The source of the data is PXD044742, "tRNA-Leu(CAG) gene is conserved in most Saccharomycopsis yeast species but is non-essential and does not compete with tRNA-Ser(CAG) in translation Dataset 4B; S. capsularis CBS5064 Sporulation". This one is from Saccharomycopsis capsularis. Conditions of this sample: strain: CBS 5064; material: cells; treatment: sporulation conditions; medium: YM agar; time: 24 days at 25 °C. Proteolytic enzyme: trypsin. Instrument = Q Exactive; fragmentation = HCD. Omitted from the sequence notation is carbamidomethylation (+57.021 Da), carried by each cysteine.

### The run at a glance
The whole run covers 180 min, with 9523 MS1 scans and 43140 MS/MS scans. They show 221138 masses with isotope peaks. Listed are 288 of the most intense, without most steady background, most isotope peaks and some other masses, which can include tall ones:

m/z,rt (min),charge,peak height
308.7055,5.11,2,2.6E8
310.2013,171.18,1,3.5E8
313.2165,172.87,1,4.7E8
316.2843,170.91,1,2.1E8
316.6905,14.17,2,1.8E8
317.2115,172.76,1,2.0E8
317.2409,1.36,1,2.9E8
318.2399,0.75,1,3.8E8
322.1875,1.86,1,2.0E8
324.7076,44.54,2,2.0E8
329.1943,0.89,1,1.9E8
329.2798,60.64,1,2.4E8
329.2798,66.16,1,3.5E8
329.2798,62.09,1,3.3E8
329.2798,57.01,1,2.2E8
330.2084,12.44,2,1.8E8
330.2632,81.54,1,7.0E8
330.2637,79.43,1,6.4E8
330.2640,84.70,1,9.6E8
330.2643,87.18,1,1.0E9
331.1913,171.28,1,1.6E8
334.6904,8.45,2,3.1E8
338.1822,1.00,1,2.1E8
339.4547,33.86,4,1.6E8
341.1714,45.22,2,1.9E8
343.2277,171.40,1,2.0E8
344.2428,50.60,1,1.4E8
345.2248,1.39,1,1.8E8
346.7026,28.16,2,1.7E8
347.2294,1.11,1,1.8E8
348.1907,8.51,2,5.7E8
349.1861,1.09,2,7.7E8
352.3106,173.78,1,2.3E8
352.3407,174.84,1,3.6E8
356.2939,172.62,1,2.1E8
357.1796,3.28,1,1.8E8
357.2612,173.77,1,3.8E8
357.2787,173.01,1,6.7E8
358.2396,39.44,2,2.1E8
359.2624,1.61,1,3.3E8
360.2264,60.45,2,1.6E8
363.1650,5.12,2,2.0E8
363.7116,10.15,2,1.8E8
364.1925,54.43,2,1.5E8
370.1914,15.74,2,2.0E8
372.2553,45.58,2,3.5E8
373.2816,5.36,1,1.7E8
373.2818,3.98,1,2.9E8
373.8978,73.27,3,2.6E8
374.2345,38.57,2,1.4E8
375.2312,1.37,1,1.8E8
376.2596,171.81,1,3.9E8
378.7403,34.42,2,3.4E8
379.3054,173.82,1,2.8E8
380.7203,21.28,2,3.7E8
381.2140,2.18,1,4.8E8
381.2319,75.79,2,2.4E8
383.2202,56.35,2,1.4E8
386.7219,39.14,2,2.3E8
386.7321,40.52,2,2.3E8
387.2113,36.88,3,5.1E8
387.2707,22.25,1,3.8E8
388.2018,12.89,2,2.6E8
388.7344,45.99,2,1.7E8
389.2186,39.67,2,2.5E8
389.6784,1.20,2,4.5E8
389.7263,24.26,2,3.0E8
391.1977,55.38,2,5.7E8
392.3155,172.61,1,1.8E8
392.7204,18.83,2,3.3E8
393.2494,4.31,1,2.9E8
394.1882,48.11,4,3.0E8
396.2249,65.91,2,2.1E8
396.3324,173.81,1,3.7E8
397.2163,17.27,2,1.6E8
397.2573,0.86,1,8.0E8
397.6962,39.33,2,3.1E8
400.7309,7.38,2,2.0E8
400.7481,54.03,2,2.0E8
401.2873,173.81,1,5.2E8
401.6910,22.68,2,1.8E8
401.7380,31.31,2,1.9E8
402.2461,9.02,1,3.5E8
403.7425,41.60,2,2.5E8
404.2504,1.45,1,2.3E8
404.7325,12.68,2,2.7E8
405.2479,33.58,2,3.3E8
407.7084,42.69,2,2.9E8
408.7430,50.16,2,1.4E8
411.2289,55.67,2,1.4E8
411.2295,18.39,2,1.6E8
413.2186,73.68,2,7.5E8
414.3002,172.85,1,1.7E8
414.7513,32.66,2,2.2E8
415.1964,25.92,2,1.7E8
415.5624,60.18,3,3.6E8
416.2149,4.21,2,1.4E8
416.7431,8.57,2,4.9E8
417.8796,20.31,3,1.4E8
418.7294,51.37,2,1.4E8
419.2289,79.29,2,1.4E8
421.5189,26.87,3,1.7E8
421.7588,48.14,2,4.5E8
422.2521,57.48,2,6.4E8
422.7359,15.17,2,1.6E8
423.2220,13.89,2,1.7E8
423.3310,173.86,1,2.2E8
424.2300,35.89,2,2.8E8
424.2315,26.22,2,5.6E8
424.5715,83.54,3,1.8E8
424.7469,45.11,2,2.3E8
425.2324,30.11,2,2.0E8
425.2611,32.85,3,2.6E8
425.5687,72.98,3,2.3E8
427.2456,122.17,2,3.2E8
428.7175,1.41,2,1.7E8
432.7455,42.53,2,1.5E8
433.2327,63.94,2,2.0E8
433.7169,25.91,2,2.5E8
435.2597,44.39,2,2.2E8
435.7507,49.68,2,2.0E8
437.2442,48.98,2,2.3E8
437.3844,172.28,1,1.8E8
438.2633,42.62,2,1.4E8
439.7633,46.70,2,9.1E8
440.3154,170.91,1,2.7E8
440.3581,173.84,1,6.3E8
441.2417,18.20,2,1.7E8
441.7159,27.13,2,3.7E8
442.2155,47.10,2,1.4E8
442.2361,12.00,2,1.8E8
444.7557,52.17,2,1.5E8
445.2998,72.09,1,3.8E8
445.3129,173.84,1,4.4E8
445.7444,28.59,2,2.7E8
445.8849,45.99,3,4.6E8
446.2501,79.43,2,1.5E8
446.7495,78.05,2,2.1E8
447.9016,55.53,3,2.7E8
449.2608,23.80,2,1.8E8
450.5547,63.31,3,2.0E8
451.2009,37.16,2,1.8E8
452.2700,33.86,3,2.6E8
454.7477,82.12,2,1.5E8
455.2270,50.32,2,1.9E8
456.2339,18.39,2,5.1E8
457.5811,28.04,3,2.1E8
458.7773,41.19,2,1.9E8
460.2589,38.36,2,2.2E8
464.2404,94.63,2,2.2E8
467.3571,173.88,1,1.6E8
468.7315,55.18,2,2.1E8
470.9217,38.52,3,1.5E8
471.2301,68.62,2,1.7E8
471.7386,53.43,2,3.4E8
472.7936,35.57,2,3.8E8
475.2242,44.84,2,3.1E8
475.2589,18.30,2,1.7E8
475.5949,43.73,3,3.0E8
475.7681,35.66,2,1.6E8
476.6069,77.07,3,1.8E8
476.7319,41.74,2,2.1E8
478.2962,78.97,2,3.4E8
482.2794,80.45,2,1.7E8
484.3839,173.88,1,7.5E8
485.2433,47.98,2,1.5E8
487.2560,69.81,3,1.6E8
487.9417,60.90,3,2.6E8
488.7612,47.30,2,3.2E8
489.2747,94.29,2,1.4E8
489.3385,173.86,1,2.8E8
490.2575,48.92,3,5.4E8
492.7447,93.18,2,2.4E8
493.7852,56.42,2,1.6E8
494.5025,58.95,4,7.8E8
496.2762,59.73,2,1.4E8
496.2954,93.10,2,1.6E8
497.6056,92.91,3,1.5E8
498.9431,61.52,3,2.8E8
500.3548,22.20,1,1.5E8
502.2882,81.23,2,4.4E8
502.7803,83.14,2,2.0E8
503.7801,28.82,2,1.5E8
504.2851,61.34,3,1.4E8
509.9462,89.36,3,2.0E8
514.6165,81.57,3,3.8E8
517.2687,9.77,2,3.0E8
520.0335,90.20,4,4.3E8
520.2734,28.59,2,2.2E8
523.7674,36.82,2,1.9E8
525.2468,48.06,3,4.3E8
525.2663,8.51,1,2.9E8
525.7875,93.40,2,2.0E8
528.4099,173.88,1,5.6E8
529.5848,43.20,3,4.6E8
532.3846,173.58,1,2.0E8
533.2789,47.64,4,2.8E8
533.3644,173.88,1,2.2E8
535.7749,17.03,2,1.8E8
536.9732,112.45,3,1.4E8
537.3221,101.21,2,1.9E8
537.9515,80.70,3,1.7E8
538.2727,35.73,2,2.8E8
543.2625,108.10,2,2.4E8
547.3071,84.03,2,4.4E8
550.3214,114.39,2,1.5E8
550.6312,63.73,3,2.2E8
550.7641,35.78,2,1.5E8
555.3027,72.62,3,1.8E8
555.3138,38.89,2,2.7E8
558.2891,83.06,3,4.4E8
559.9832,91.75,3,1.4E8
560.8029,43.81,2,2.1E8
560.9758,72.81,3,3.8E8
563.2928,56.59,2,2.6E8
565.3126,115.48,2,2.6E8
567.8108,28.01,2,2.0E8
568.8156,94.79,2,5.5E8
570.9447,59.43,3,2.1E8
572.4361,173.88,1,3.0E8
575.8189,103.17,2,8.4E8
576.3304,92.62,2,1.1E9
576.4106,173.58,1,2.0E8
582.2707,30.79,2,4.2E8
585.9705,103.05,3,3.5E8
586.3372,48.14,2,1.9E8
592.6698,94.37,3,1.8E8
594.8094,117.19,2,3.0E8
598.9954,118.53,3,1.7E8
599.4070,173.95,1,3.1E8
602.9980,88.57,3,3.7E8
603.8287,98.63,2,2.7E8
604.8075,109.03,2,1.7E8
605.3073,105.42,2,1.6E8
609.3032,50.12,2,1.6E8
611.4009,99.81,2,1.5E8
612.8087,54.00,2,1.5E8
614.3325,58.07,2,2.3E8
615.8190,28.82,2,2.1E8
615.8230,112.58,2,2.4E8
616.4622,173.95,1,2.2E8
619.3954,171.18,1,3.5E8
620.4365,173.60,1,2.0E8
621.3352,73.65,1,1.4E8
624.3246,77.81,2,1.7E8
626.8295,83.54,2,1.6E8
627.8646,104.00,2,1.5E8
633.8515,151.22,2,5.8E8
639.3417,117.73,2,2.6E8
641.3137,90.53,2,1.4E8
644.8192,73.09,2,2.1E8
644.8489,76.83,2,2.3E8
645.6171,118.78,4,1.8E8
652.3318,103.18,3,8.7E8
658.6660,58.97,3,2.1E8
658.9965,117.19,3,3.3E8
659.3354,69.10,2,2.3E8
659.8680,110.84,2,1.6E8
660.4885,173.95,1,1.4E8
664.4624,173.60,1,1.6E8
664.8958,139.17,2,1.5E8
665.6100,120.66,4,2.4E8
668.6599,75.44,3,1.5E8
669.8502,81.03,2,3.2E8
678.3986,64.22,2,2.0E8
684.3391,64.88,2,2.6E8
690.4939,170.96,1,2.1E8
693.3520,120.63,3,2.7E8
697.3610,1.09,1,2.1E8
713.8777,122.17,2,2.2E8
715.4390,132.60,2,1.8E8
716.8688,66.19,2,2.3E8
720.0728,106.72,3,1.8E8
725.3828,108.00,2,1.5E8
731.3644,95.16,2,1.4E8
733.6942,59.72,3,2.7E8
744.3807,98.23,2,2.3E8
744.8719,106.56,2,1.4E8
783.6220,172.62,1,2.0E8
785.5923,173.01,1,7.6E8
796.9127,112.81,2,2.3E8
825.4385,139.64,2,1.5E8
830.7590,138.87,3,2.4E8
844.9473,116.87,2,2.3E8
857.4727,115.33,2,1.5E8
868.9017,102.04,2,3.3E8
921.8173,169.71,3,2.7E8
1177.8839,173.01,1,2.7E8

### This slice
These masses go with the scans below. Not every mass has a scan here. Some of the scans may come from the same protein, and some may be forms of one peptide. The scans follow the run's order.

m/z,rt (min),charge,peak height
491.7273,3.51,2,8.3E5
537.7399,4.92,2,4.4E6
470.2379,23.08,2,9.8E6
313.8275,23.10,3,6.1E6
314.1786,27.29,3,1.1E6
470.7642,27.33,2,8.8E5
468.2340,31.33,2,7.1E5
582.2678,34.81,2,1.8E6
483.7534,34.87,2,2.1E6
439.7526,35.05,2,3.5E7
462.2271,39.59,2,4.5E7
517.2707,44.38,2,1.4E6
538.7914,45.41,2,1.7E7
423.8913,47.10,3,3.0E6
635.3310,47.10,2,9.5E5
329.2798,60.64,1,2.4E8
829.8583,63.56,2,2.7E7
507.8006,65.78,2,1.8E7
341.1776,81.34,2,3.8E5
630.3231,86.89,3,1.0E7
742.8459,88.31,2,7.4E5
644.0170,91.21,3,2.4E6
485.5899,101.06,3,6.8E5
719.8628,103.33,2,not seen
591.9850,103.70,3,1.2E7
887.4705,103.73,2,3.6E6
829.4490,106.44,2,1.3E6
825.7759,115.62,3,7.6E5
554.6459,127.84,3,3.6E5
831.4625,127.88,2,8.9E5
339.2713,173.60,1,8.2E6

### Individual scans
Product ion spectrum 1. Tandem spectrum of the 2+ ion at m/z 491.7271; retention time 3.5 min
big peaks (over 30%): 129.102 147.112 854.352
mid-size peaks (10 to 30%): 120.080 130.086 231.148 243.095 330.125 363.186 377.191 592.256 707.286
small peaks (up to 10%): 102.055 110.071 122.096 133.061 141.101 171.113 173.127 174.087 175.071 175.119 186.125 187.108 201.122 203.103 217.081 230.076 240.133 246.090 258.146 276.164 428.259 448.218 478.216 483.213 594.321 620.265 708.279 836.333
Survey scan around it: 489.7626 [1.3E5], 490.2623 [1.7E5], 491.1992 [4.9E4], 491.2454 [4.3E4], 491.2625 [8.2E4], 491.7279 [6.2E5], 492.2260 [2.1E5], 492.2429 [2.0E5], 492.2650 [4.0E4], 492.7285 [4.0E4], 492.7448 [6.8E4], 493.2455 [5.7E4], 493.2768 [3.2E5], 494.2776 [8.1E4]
Best match: KFDNDSEK [high, 99%]
Source protein: Actin-related protein 3 (DASC09_028270, A0AAV5QL51, Saccharomycopsis crataegensis)
Identified fragments: [(129.102, "y1-H2O"), (854.352, "y7"), (147.112, "y1"), (130.086, "y1-NH3"), (363.186, "y3"), (120.080, "immonium F"), (592.256, "y5"), (483.213, "parent-NH3^2"), (258.146, "y2-H2O"), (102.055, "immonium E"), (836.333, "b7"), (620.265, "b5"), (478.216, "y4")]

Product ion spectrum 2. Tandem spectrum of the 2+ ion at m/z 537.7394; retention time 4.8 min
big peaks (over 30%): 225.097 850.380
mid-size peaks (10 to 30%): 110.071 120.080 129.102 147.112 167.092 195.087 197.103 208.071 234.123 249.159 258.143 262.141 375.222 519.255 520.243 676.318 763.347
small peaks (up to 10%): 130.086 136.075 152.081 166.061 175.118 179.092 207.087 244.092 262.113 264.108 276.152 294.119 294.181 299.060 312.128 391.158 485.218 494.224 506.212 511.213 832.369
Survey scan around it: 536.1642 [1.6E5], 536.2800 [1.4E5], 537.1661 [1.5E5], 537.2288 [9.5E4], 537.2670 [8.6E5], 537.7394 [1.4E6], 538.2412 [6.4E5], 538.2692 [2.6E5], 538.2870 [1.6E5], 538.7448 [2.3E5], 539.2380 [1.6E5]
Best match: AH(ox)SSGLNCGR [low, 60%]; else other [low, 40%]
Source protein: malate synthase (DASC09_059670, A0AAV5QUM3, Saccharomycopsis crataegensis), if the peptide is right
Identified fragments: [(225.097, "b2"), (850.380, "y8"), (763.347, "y7"), (110.071, "immonium H"), (197.103, "a2"), (258.143, "int SGL"), (676.318, "y6"), (207.087, "b2-H2O"), (294.119, "b3-H2O"), (312.128, "b3"), (175.118, "y1"), (832.369, "y8-H2O"), (506.212, "y4")]

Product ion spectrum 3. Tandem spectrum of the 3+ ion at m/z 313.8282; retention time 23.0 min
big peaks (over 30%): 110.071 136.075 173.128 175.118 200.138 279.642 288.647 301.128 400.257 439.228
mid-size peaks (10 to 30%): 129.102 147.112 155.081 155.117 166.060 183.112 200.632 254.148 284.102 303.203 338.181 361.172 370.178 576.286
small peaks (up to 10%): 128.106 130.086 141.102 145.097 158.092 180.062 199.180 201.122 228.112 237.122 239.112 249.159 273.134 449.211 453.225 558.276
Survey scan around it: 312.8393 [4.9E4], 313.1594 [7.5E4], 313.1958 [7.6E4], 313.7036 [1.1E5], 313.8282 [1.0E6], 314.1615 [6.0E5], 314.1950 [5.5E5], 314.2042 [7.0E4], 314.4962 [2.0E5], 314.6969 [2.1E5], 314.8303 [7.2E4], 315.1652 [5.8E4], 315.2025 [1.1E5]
Best match: SLYHTYR [high, 99%]
Source protein: Peptide hydrolase (DASC09_004010, A0AAV5QEQ9, Saccharomycopsis crataegensis)
Identified fragments: [(173.128, "a2"), (110.071, "immonium H"), (288.647, "y4^2"), (136.075, "immonium Y"), (439.228, "y3"), (279.642, "y4-H2O^2"), (301.128, "int YH"), (175.118, "y1"), (576.286, "y4"), (338.181, "y2"), (361.172, "y5-H2O^2"), (183.112, "b2-H2O"), (370.178, "y5^2"), (273.134, "int YH-CO"), (201.122, "b2"), (239.112, "int HT"), (158.092, "y1-NH3"), (558.276, "y4-H2O")]

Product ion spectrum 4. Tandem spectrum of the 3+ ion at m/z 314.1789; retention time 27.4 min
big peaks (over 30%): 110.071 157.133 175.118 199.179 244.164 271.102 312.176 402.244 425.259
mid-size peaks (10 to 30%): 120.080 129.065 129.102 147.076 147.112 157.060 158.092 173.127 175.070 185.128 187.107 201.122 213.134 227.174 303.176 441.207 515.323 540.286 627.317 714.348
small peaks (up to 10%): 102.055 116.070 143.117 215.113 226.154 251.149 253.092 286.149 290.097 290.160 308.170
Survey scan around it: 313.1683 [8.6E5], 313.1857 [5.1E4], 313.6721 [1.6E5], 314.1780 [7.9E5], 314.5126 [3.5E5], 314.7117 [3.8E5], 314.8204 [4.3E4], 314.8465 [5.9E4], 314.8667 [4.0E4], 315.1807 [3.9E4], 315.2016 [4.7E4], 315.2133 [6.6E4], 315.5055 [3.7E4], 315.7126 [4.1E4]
Best match: LISSDIHR [high, 99%]
Source protein: ribose-phosphate diphosphokinase (DASC09_036400, A0AAV5QP30, Saccharomycopsis crataegensis)
Identified fragments: [(199.179, "a2"), (175.118, "y1"), (110.071, "immonium H"), (425.259, "y3"), (312.176, "y2"), (173.127, "int IS-CO"), (540.286, "y4"), (147.076, "int SS-CO"), (714.348, "y6"), (227.174, "b2"), (627.317, "y5"), (158.092, "y1-NH3"), (201.122, "int IS"), (175.070, "int SS"), (213.134, "y3^2"), (157.060, "int SS-H2O"), (308.170, "parent-H2O^3"), (251.149, "int IH"), (290.097, "int SSD")]

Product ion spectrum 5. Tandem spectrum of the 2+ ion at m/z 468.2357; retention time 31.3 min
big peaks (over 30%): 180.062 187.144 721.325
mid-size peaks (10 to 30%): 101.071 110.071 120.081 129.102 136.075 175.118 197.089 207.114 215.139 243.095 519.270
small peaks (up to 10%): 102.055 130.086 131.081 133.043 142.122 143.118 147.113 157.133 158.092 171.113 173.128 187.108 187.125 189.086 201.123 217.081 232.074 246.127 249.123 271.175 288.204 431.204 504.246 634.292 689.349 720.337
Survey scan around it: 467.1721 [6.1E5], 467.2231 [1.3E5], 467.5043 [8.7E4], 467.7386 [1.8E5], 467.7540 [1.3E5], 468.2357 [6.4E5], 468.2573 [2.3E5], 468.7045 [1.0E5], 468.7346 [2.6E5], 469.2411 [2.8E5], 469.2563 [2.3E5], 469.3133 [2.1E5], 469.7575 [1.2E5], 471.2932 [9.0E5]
Best match: TISDACIR [fairly high, 90%]
Source protein: RNA-binding signal recognition particle subunit (DASC09_000090, A0AAV5QEB5, Saccharomycopsis crataegensis)
Identified fragments: [(187.144, "a2"), (721.325, "y6"), (519.270, "y4"), (175.118, "y1"), (215.139, "b2"), (634.292, "y5"), (271.175, "y2-NH3"), (173.128, "int IS-CO"), (158.092, "y1-NH3"), (133.043, "immonium C(cam)"), (232.074, "int AC"), (201.123, "int IS"), (288.204, "y2"), (431.204, "y3-NH3")]

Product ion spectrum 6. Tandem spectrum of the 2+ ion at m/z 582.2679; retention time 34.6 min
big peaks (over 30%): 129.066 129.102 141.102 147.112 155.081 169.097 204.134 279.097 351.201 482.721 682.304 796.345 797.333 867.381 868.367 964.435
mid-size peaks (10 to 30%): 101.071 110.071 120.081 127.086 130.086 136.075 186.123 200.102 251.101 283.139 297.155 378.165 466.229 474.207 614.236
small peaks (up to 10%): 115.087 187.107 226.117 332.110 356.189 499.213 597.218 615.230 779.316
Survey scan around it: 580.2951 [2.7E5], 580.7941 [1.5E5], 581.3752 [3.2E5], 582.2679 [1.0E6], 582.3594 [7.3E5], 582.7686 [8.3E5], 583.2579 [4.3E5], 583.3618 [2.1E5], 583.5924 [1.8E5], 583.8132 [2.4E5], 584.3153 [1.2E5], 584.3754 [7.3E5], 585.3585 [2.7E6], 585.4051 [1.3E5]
Best match: no reliable match

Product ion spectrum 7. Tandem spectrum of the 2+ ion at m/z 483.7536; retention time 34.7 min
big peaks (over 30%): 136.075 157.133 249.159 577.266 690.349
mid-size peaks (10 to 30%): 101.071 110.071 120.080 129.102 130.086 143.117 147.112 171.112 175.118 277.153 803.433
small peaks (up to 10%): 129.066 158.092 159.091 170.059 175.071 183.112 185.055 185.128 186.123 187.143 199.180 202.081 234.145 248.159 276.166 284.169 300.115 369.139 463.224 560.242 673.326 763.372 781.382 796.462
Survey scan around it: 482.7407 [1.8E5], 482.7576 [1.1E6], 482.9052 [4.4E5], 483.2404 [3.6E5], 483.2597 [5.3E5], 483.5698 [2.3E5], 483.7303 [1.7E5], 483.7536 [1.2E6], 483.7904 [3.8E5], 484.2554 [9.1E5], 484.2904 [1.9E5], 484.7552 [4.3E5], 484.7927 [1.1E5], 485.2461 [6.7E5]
Best match: no confident match

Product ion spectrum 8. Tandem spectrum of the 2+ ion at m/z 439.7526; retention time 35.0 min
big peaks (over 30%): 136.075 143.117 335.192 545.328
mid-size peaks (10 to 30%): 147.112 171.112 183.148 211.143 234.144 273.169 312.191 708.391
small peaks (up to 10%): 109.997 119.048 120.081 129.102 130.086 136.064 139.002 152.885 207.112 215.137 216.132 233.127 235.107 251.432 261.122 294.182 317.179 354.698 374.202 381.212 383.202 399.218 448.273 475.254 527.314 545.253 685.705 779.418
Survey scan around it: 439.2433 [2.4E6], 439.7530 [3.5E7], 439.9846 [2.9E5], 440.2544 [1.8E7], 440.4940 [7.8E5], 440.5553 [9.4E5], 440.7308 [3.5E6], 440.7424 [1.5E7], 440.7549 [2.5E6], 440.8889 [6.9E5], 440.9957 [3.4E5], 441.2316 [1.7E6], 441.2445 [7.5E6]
Best match: VAYPITSK [high, 99%]
Source protein: Endoplasmic reticulum chaperone BIP (DASC09_044940, A0AAV5QRU0, Saccharomycopsis crataegensis)
Identified fragments: [(136.075, "immonium Y"), (545.328, "y5"), (143.117, "a2"), (335.192, "y3"), (171.112, "b2"), (708.391, "y6"), (183.148, "int PI-CO"), (211.143, "int PI"), (312.191, "int PIT"), (234.144, "y2"), (273.169, "y5^2"), (147.112, "y1"), (129.102, "y1-H2O"), (448.273, "y4"), (261.122, "int YP"), (779.418, "y7"), (235.107, "int AY"), (294.182, "int PIT-H2O"), (233.127, "int YP-CO"), (130.086, "y1-NH3"), (215.137, "int IT"), (381.212, "y7-H2O^2"), (207.112, "int AY-CO"), (354.698, "y6^2"), (317.179, "y3-H2O"), (216.132, "y2-H2O"), (527.314, "y5-H2O"), (475.254, "int YPIT")]

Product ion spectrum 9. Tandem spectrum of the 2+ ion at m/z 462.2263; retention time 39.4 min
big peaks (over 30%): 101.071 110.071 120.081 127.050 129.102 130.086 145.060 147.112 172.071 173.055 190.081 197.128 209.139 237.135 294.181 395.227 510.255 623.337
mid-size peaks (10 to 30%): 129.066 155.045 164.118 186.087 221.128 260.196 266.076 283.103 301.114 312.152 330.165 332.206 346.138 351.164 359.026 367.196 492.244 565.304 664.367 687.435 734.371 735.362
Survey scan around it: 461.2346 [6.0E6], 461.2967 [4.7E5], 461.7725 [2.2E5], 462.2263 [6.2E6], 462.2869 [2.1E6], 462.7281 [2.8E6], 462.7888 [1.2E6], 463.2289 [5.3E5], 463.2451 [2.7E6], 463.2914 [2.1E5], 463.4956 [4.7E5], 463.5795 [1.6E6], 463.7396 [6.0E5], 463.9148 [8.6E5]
Best match: unidentified

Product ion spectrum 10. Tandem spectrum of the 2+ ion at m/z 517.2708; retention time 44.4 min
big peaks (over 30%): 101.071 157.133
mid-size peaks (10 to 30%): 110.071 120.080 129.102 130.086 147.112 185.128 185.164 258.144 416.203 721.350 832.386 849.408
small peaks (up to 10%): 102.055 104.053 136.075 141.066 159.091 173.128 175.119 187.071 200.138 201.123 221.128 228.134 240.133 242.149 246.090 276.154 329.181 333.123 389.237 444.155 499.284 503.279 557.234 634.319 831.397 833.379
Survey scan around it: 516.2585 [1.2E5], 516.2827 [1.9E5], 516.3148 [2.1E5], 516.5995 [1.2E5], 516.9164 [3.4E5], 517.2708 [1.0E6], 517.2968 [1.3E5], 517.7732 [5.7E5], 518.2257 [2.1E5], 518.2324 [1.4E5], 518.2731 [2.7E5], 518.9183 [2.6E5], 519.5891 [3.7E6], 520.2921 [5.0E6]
Best match: ALQSMNLEK [high, 99%]
Source protein: Did2 protein (DASC09_014410, A0AAV5QHE4, Saccharomycopsis crataegensis)
Identified fragments: [(157.133, "a2"), (101.071, "immonium Q"), (147.112, "y1"), (721.350, "y6"), (129.102, "y1-H2O"), (185.128, "b2"), (832.386, "y7-NH3"), (416.203, "y7-H2O^2"), (258.144, "y2-H2O"), (130.086, "y1-NH3"), (849.408, "y7"), (276.154, "y2"), (503.279, "y4"), (389.237, "y3"), (242.149, "int LQ"), (333.123, "int SMN"), (634.319, "y5"), (246.090, "int MN"), (228.134, "int NL"), (104.053, "immonium M"), (329.181, "int LQS"), (102.055, "immonium E"), (831.397, "y7-H2O"), (200.138, "int NL-CO")]

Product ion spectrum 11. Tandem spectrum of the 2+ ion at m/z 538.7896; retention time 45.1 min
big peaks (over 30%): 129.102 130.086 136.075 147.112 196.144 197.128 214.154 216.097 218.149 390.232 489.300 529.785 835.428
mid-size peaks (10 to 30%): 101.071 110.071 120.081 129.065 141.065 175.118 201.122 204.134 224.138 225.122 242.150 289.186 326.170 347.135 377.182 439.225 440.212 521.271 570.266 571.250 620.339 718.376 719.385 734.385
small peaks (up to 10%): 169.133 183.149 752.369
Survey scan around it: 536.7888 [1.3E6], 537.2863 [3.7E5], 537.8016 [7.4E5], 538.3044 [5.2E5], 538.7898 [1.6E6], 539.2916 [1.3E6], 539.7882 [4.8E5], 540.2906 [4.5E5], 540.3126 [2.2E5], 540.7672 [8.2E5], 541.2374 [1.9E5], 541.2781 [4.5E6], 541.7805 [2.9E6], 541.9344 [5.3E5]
Best match: QLTNMVTAAK [high, 99%]
Source protein: 5-methyltetrahydropteroyltriglutamate--homocysteine S-methyltransferase (DASC09_046730, A0AAV5QT74, Saccharomycopsis crataegensis)
Identified fragments: [(129.102, "y1-H2O"), (214.154, "a2"), (147.112, "y1"), (390.232, "y4"), (130.086, "y1-NH3"), (835.428, "y8"), (529.785, "parent-H2O^2"), (489.300, "y5"), (218.149, "y2"), (216.097, "int TN"), (289.186, "y3"), (620.339, "y6"), (224.138, "b2-H2O"), (201.122, "y2-NH3"), (734.385, "y7"), (242.150, "b2"), (571.250, "b5-NH3"), (225.122, "b2-NH3"), (101.071, "a1"), (570.266, "b5-H2O"), (326.170, "b3-NH3"), (347.135, "int TNM"), (440.212, "b4-NH3"), (439.225, "b4-H2O")]

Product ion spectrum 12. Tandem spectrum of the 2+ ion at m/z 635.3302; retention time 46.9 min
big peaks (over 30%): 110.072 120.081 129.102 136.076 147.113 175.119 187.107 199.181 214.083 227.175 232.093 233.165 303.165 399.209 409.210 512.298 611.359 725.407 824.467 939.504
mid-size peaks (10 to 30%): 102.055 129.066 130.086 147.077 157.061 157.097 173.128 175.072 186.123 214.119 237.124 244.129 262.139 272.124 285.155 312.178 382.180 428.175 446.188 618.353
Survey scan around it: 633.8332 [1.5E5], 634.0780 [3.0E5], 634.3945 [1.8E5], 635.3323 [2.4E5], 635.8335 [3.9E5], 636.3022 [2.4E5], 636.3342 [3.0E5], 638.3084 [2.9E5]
Best match: SSGVDVNVISHR [high, 99%]
Source protein: Actin-related protein 3 (DASC09_028270, A0AAV5QL51, Saccharomycopsis crataegensis)
Identified fragments: [(939.504, "y8"), (725.407, "y6"), (214.083, "b3-H2O"), (129.102, "int GV-CO"), (175.119, "y1"), (399.209, "y3"), (512.298, "y4"), (232.093, "b3"), (824.467, "y7"), (110.072, "immonium H"), (611.359, "y5"), (157.061, "b2-H2O"), (272.124, "int GVD"), (446.188, "b5"), (175.072, "b2"), (244.129, "int SGV"), (147.077, "a2"), (428.175, "b5-H2O"), (214.119, "int VN"), (312.178, "y2"), (157.097, "int GV"), (186.123, "int VN-CO"), (382.180, "y3-NH3")]

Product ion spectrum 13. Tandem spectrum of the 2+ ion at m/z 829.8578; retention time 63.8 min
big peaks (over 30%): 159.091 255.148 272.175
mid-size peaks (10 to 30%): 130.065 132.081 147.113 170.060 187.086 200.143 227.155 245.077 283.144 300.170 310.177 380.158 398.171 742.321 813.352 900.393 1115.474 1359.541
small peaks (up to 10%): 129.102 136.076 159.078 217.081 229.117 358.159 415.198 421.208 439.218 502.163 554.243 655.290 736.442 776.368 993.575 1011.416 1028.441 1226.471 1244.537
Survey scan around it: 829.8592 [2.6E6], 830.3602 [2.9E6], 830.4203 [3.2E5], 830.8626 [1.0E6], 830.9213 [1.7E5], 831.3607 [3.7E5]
Best match: WLDESQSASTDEYK [high, 99%]
Source protein: Hsp70 family ATPase (DASC09_040160, A0AAV5QQ49, Saccharomycopsis crataegensis)
Identified fragments: [(272.175, "a2"), (159.091, "immonium W"), (900.393, "y8"), (300.170, "b2"), (1359.541, "y12"), (742.321, "y6"), (310.177, "y2"), (245.077, "int DE"), (1115.474, "y10"), (813.352, "y7"), (147.113, "y1"), (1011.416, "y9-NH3"), (136.076, "immonium Y"), (217.081, "int ES"), (655.290, "y5"), (415.198, "b3"), (1028.441, "y9"), (421.208, "y3-H2O"), (229.117, "int LD"), (129.102, "y1-H2O"), (554.243, "y4"), (358.159, "int LDE"), (1244.537, "y11"), (439.218, "y3")]

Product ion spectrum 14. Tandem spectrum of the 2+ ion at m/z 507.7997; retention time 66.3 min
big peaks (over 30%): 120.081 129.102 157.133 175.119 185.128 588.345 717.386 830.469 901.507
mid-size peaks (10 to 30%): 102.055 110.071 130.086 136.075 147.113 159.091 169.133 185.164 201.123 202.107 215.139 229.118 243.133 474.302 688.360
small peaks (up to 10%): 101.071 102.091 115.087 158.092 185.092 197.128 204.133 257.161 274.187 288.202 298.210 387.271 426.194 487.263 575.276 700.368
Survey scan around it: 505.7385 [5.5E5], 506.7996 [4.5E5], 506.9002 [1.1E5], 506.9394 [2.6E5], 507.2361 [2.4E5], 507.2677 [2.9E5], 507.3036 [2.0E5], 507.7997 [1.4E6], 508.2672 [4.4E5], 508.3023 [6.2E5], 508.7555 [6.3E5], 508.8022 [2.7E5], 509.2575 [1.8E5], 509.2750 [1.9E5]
Best match: IALENSIVR [high, 99%]
Source protein: Coatomer subunit gamma (DASC09_059120, A0AAV5QUP4, Saccharomycopsis crataegensis)
Identified fragments: [(157.133, "a2"), (185.128, "b2"), (830.469, "y7"), (717.386, "y6"), (588.345, "y5"), (175.119, "y1"), (901.507, "y8"), (201.123, "int SI"), (215.139, "int LE-CO"), (243.133, "int LE"), (474.302, "y4"), (102.055, "immonium E"), (274.187, "y2"), (158.092, "y1-NH3"), (387.271, "y3"), (298.210, "b3"), (257.161, "y2-NH3")]

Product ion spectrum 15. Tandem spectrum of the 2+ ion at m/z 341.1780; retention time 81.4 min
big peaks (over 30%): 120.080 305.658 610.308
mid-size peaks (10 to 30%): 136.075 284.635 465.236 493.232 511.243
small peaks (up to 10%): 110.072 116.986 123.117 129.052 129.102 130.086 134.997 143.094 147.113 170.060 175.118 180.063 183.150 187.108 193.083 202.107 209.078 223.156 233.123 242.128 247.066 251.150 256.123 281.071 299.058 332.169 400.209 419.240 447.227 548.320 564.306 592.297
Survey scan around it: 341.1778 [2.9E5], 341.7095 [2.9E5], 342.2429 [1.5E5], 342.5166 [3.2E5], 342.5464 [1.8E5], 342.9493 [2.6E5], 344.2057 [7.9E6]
Best match: no confident match

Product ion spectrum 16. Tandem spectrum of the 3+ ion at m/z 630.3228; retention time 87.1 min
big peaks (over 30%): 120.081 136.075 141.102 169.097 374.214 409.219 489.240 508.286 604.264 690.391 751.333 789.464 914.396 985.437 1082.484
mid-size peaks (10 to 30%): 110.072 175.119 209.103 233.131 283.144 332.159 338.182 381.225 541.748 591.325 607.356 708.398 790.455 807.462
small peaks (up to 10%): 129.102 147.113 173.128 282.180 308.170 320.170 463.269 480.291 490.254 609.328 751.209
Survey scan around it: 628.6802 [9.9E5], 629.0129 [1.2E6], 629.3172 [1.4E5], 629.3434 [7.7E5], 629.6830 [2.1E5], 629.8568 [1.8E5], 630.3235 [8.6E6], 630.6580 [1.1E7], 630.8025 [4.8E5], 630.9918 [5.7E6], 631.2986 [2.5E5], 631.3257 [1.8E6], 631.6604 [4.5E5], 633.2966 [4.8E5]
Best match: VTHAVVTVPAYFDDAQR [high, 99%]
Source protein: Endoplasmic reticulum chaperone BIP (DASC09_044940, A0AAV5QRU0, Saccharomycopsis crataegensis)
Identified fragments: [(136.075, "immonium Y"), (169.097, "int PA"), (751.333, "y6"), (141.102, "int PA-CO"), (374.214, "y3"), (508.286, "b5"), (409.219, "b4"), (690.391, "b7-H2O"), (914.396, "y7"), (489.240, "y4"), (604.264, "y5"), (789.464, "b8-H2O"), (120.081, "immonium F"), (985.437, "y8"), (1082.484, "y9"), (175.119, "y1"), (607.356, "b6"), (541.748, "y9^2"), (338.182, "b3"), (110.072, "immonium H"), (708.398, "b7"), (209.103, "int HA"), (807.462, "b8"), (332.159, "int PAY"), (381.225, "a4"), (320.170, "b3-H2O"), (308.170, "int HAV"), (173.128, "a2"), (480.291, "a5")]

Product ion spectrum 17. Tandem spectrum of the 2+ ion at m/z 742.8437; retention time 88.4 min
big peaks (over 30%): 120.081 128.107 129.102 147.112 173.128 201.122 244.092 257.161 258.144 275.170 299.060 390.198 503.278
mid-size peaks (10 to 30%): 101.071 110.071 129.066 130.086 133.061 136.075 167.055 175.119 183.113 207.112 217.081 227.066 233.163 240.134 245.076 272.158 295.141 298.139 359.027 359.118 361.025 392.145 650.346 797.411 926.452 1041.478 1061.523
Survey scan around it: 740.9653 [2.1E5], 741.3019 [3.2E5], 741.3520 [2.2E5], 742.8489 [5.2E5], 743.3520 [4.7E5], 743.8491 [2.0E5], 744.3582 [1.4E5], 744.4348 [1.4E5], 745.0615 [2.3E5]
Best match: unidentified

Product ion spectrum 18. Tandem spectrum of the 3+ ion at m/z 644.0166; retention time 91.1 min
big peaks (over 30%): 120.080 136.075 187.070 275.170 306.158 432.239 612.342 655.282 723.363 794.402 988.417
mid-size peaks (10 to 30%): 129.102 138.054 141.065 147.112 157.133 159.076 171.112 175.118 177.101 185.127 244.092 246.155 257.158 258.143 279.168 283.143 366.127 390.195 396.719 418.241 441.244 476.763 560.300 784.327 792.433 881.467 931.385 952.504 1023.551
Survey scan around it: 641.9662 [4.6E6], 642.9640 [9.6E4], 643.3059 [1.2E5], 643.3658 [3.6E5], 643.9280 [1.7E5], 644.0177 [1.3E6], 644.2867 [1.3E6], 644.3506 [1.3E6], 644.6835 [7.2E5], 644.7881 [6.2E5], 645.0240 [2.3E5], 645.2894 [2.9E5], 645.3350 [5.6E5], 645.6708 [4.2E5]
Best match: RIVNEPTAAAIAYGLDQK [high, 99%]
Source protein: Endoplasmic reticulum chaperone BIP (DASC09_044940, A0AAV5QRU0, Saccharomycopsis crataegensis)
Identified fragments: [(136.075, "immonium Y"), (432.239, "b8-H2O^2"), (612.342, "b5"), (794.402, "y7"), (275.170, "y2"), (723.363, "y6"), (258.143, "y2-NH3"), (560.300, "y5"), (1023.551, "b10"), (792.433, "b7-H2O"), (396.719, "b7-H2O^2"), (129.102, "y1-H2O"), (476.763, "b9^2"), (147.112, "y1"), (881.467, "b8"), (390.195, "y3"), (244.092, "int NE"), (952.504, "b9"), (441.244, "b8^2"), (157.133, "int AI-CO"), (257.158, "y2-H2O"), (171.112, "int GL"), (185.127, "int AI")]

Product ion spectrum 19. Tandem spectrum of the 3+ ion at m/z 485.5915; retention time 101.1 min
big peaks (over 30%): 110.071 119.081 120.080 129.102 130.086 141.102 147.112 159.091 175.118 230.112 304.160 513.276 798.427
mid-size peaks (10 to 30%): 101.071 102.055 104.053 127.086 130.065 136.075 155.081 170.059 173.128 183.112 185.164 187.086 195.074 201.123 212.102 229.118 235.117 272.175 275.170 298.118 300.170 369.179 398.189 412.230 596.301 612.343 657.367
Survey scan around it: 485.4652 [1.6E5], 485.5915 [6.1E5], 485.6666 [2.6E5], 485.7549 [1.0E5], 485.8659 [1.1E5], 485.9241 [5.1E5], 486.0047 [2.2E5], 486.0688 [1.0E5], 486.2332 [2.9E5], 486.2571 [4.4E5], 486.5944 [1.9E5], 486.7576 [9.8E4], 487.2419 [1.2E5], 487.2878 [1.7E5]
Best match: TQLWQWVTHGAK [high, 99%]
Source protein: malate synthase (DASC09_059670, A0AAV5QUM3, Saccharomycopsis crataegensis)
Identified fragments: [(159.091, "immonium W"), (129.102, "y1-H2O"), (230.112, "b2"), (110.071, "immonium H"), (513.276, "y5"), (147.112, "y1"), (130.086, "y1-NH3"), (798.427, "y7"), (201.123, "y2-NH3"), (275.170, "y3"), (101.071, "immonium Q"), (612.343, "y6"), (412.230, "y4"), (212.102, "b2-H2O")]

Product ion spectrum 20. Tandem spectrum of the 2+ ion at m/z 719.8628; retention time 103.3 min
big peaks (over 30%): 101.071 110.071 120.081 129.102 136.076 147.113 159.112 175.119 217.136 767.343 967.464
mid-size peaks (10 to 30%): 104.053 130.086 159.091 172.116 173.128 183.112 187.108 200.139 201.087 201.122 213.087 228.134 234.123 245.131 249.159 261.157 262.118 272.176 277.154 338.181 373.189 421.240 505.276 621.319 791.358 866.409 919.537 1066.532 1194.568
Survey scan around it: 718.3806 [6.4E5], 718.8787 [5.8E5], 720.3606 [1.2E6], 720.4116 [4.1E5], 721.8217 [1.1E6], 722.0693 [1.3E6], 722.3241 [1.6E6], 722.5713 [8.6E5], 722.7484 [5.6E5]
Best match: none found

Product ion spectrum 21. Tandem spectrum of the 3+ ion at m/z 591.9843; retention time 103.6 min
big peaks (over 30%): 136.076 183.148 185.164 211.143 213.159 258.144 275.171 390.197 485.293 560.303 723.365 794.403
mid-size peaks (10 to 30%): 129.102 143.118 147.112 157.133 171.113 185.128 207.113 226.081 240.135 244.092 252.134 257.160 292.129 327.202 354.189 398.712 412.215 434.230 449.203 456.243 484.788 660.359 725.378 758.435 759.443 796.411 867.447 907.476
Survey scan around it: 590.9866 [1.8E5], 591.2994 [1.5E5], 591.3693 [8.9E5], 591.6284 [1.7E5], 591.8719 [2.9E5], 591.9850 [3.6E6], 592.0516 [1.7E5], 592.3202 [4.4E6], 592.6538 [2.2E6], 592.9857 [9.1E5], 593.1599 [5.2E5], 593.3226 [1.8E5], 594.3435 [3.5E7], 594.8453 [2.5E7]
Compared with scan 18, the neutral mass is about 156.10 Da lighter. Recurring here: that scan's y1, y2, y3, y5, y6 and y7. Shifted by that mass: that scan's b5 to 456.243 (b4 here), b8 to 725.378 (b7 here), b9 to 796.411 (b8 here), b10 to 867.447 (b9 here).
Best match: IVNEPTAAAIAYGLDQK [high, 99%]
Source protein: Endoplasmic reticulum chaperone BIP (DASC09_044940, A0AAV5QRU0, Saccharomycopsis crataegensis)
Identified fragments: [(136.076, "immonium Y"), (185.164, "a2"), (560.303, "y5"), (794.403, "y7"), (723.365, "y6"), (258.144, "y2-NH3"), (275.171, "y2"), (213.159, "b2"), (390.197, "y3"), (129.102, "y1-H2O"), (257.160, "y2-H2O"), (244.092, "int NE"), (147.112, "y1"), (725.378, "b7"), (867.447, "b9"), (157.133, "int AI-CO"), (796.411, "b8"), (412.215, "int PTAAA"), (327.202, "b3"), (907.476, "y8"), (456.243, "b4"), (185.128, "int AI"), (449.203, "int YGLD"), (226.081, "int NE-H2O"), (171.113, "int GL"), (143.118, "int GL-CO"), (292.129, "int AYG")]

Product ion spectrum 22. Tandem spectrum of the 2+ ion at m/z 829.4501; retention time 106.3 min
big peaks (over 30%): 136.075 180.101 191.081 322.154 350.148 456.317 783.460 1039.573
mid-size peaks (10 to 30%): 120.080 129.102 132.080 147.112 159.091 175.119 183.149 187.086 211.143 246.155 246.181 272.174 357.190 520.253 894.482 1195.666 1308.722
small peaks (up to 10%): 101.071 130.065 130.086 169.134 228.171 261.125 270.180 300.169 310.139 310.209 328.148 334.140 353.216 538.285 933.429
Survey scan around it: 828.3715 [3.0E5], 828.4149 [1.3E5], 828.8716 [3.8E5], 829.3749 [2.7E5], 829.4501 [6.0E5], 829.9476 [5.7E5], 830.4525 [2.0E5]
Best match: YWLGVGAQPTEPIVK [high, 99%]
Source protein: Mitochondrial 37S ribosomal protein (DASC09_022110, A0AAV5QJM3, Saccharomycopsis crataegensis)
Identified fragments: [(350.148, "b2"), (136.075, "immonium Y"), (456.317, "y4"), (322.154, "a2"), (783.460, "y7"), (1039.573, "y10"), (159.091, "immonium W"), (1195.666, "y12"), (211.143, "int PI"), (183.149, "int PI-CO"), (520.253, "b4"), (246.181, "y2"), (129.102, "y1-H2O"), (147.112, "y1"), (272.174, "int WL-CO"), (357.190, "int WLG"), (310.139, "int PTE-H2O"), (328.148, "int PTE"), (300.169, "int WL"), (538.285, "int PTEPI"), (270.180, "int LGV"), (130.086, "y1-NH3"), (310.209, "int PIV"), (228.171, "y2-H2O"), (101.071, "immonium Q")]

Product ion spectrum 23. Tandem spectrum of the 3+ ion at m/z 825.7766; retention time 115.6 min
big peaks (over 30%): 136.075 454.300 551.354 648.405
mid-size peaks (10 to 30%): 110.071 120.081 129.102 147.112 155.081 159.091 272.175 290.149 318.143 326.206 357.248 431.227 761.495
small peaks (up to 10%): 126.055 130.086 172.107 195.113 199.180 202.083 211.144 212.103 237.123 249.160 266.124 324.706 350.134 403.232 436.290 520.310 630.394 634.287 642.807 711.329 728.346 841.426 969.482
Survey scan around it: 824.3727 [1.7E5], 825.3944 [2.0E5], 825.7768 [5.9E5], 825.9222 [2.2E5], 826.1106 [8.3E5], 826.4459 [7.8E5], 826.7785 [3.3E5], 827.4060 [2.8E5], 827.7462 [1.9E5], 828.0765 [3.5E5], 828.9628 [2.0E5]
Best match: WLYHQLQSNNPGYIIPPPPLK [high, 99%]
Source protein: Sorting nexin 1 (DASC09_011660, A0AAV5QGV7, Saccharomycopsis crataegensis)
Identified fragments: [(648.405, "y6"), (454.300, "y4"), (136.075, "immonium Y"), (551.354, "y5"), (318.143, "int PGY"), (155.081, "int PG"), (761.495, "y7"), (159.091, "immonium W"), (147.112, "y1"), (431.227, "int PGYI"), (129.102, "y1-H2O"), (110.071, "immonium H"), (272.175, "a2"), (357.248, "y3"), (324.706, "y6^2"), (130.086, "y1-NH3"), (266.124, "int HQ"), (195.113, "int PP"), (436.290, "y4-H2O"), (634.287, "b10-NH3^2"), (212.103, "int NP"), (642.807, "b10^2"), (969.482, "b7"), (841.426, "b6"), (202.083, "int SN"), (728.346, "b5"), (211.144, "int IP")]

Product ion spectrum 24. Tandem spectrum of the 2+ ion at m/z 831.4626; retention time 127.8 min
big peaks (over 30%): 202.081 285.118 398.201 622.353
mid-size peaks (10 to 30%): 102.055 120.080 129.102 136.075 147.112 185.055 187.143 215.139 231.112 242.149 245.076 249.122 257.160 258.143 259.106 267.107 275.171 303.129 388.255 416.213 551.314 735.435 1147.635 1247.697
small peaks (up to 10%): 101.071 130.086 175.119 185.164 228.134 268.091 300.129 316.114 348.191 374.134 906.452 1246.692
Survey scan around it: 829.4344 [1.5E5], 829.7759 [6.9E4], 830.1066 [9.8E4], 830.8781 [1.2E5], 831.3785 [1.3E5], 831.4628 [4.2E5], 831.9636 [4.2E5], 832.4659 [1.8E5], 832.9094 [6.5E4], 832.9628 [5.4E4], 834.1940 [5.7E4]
Best match: NSTLVGQNIIAYLQK [high, 99%]
Source protein: Coatomer subunit alpha (DASC09_006760, A0AAV5QF46, Saccharomycopsis crataegensis)
Identified fragments: [(285.118, "b3-H2O"), (202.081, "b2"), (398.201, "b4-H2O"), (622.353, "y5"), (303.129, "b3"), (136.075, "immonium Y"), (258.143, "y2-NH3"), (1147.635, "y10"), (388.255, "y3"), (187.143, "int TL-CO"), (416.213, "b4"), (551.314, "y4"), (147.112, "y1"), (275.171, "y2"), (735.435, "y6"), (257.160, "y2-H2O"), (215.139, "int TL"), (129.102, "y1-H2O"), (185.055, "b2-NH3"), (242.149, "int LQ"), (228.134, "int NI"), (300.129, "int GQN"), (101.071, "immonium Q"), (130.086, "y1-NH3"), (348.191, "int IAY")]

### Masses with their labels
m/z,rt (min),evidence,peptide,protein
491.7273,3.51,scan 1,KFDNDSEK,Actin-related protein 3 (A0AAV5QL51)
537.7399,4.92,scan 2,AH(ox)SSGLNCGR (uncertain),"malate synthase (A0AAV5QUM3), if the peptide is right"
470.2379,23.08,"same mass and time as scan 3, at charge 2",SLYHTYR,Peptide hydrolase (A0AAV5QEQ9)
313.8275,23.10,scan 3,SLYHTYR,Peptide hydrolase (A0AAV5QEQ9)
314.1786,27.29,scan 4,LISSDIHR,ribose-phosphate diphosphokinase (A0AAV5QP30)
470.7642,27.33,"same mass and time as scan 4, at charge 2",LISSDIHR,ribose-phosphate diphosphokinase (A0AAV5QP30)
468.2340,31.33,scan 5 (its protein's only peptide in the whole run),TISDACIR,RNA-binding signal recognition particle subunit (A0AAV5QEB5) (rests on one peptide)
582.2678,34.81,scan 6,unknown,-
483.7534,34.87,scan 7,unknown,-
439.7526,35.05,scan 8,VAYPITSK,Endoplasmic reticulum chaperone BIP (A0AAV5QRU0)
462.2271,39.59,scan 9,unknown,-
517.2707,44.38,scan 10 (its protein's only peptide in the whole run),ALQSMNLEK,Did2 protein (A0AAV5QHE4) (rests on one peptide)
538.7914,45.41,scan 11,QLTNMVTAAK,5-methyltetrahydropteroyltriglutamate--homocysteine S-methyltransferase (A0AAV5QT74)
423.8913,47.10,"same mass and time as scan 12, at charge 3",SSGVDVNVISHR,Actin-related protein 3 (A0AAV5QL51)
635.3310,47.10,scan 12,SSGVDVNVISHR,Actin-related protein 3 (A0AAV5QL51)
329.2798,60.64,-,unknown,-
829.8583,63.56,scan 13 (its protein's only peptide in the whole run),WLDESQSASTDEYK,Hsp70 family ATPase (A0AAV5QQ49) (rests on one peptide)
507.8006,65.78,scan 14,IALENSIVR,Coatomer subunit gamma (A0AAV5QUP4)
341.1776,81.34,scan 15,unknown,-
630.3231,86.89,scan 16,VTHAVVTVPAYFDDAQR,Endoplasmic reticulum chaperone BIP (A0AAV5QRU0)
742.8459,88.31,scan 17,unknown,-
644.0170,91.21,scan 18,RIVNEPTAAAIAYGLDQK,Endoplasmic reticulum chaperone BIP (A0AAV5QRU0)
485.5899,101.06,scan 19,TQLWQWVTHGAK,malate synthase (A0AAV5QUM3)
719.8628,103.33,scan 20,unknown,-
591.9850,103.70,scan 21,IVNEPTAAAIAYGLDQK,Endoplasmic reticulum chaperone BIP (A0AAV5QRU0)
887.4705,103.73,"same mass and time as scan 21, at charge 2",IVNEPTAAAIAYGLDQK,Endoplasmic reticulum chaperone BIP (A0AAV5QRU0)
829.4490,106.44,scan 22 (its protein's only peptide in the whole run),YWLGVGAQPTEPIVK,Mitochondrial 37S ribosomal protein (A0AAV5QJM3) (rests on one peptide)
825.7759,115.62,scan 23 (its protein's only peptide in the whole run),WLYHQLQSNNPGYIIPPPPLK,Sorting nexin 1 (A0AAV5QGV7) (rests on one peptide)
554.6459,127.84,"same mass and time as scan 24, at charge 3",NSTLVGQNIIAYLQK,Coatomer subunit alpha (A0AAV5QF46)
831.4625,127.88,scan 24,NSTLVGQNIIAYLQK,Coatomer subunit alpha (A0AAV5QF46)
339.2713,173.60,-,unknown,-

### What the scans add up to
- Scans 1 and 12: 2 peptides of Actin-related protein 3 (DASC09_028270, A0AAV5QL51, Saccharomycopsis crataegensis). These scans cover residues 260-267 and 373-384 of its 430 residues.
- Scans 8, 16, 18 and 21: 4 peptides of Endoplasmic reticulum chaperone BIP (DASC09_044940, A0AAV5QRU0, Saccharomycopsis crataegensis). These scans cover residues 180-196, 212-229 and 640-647 of its 675 residues.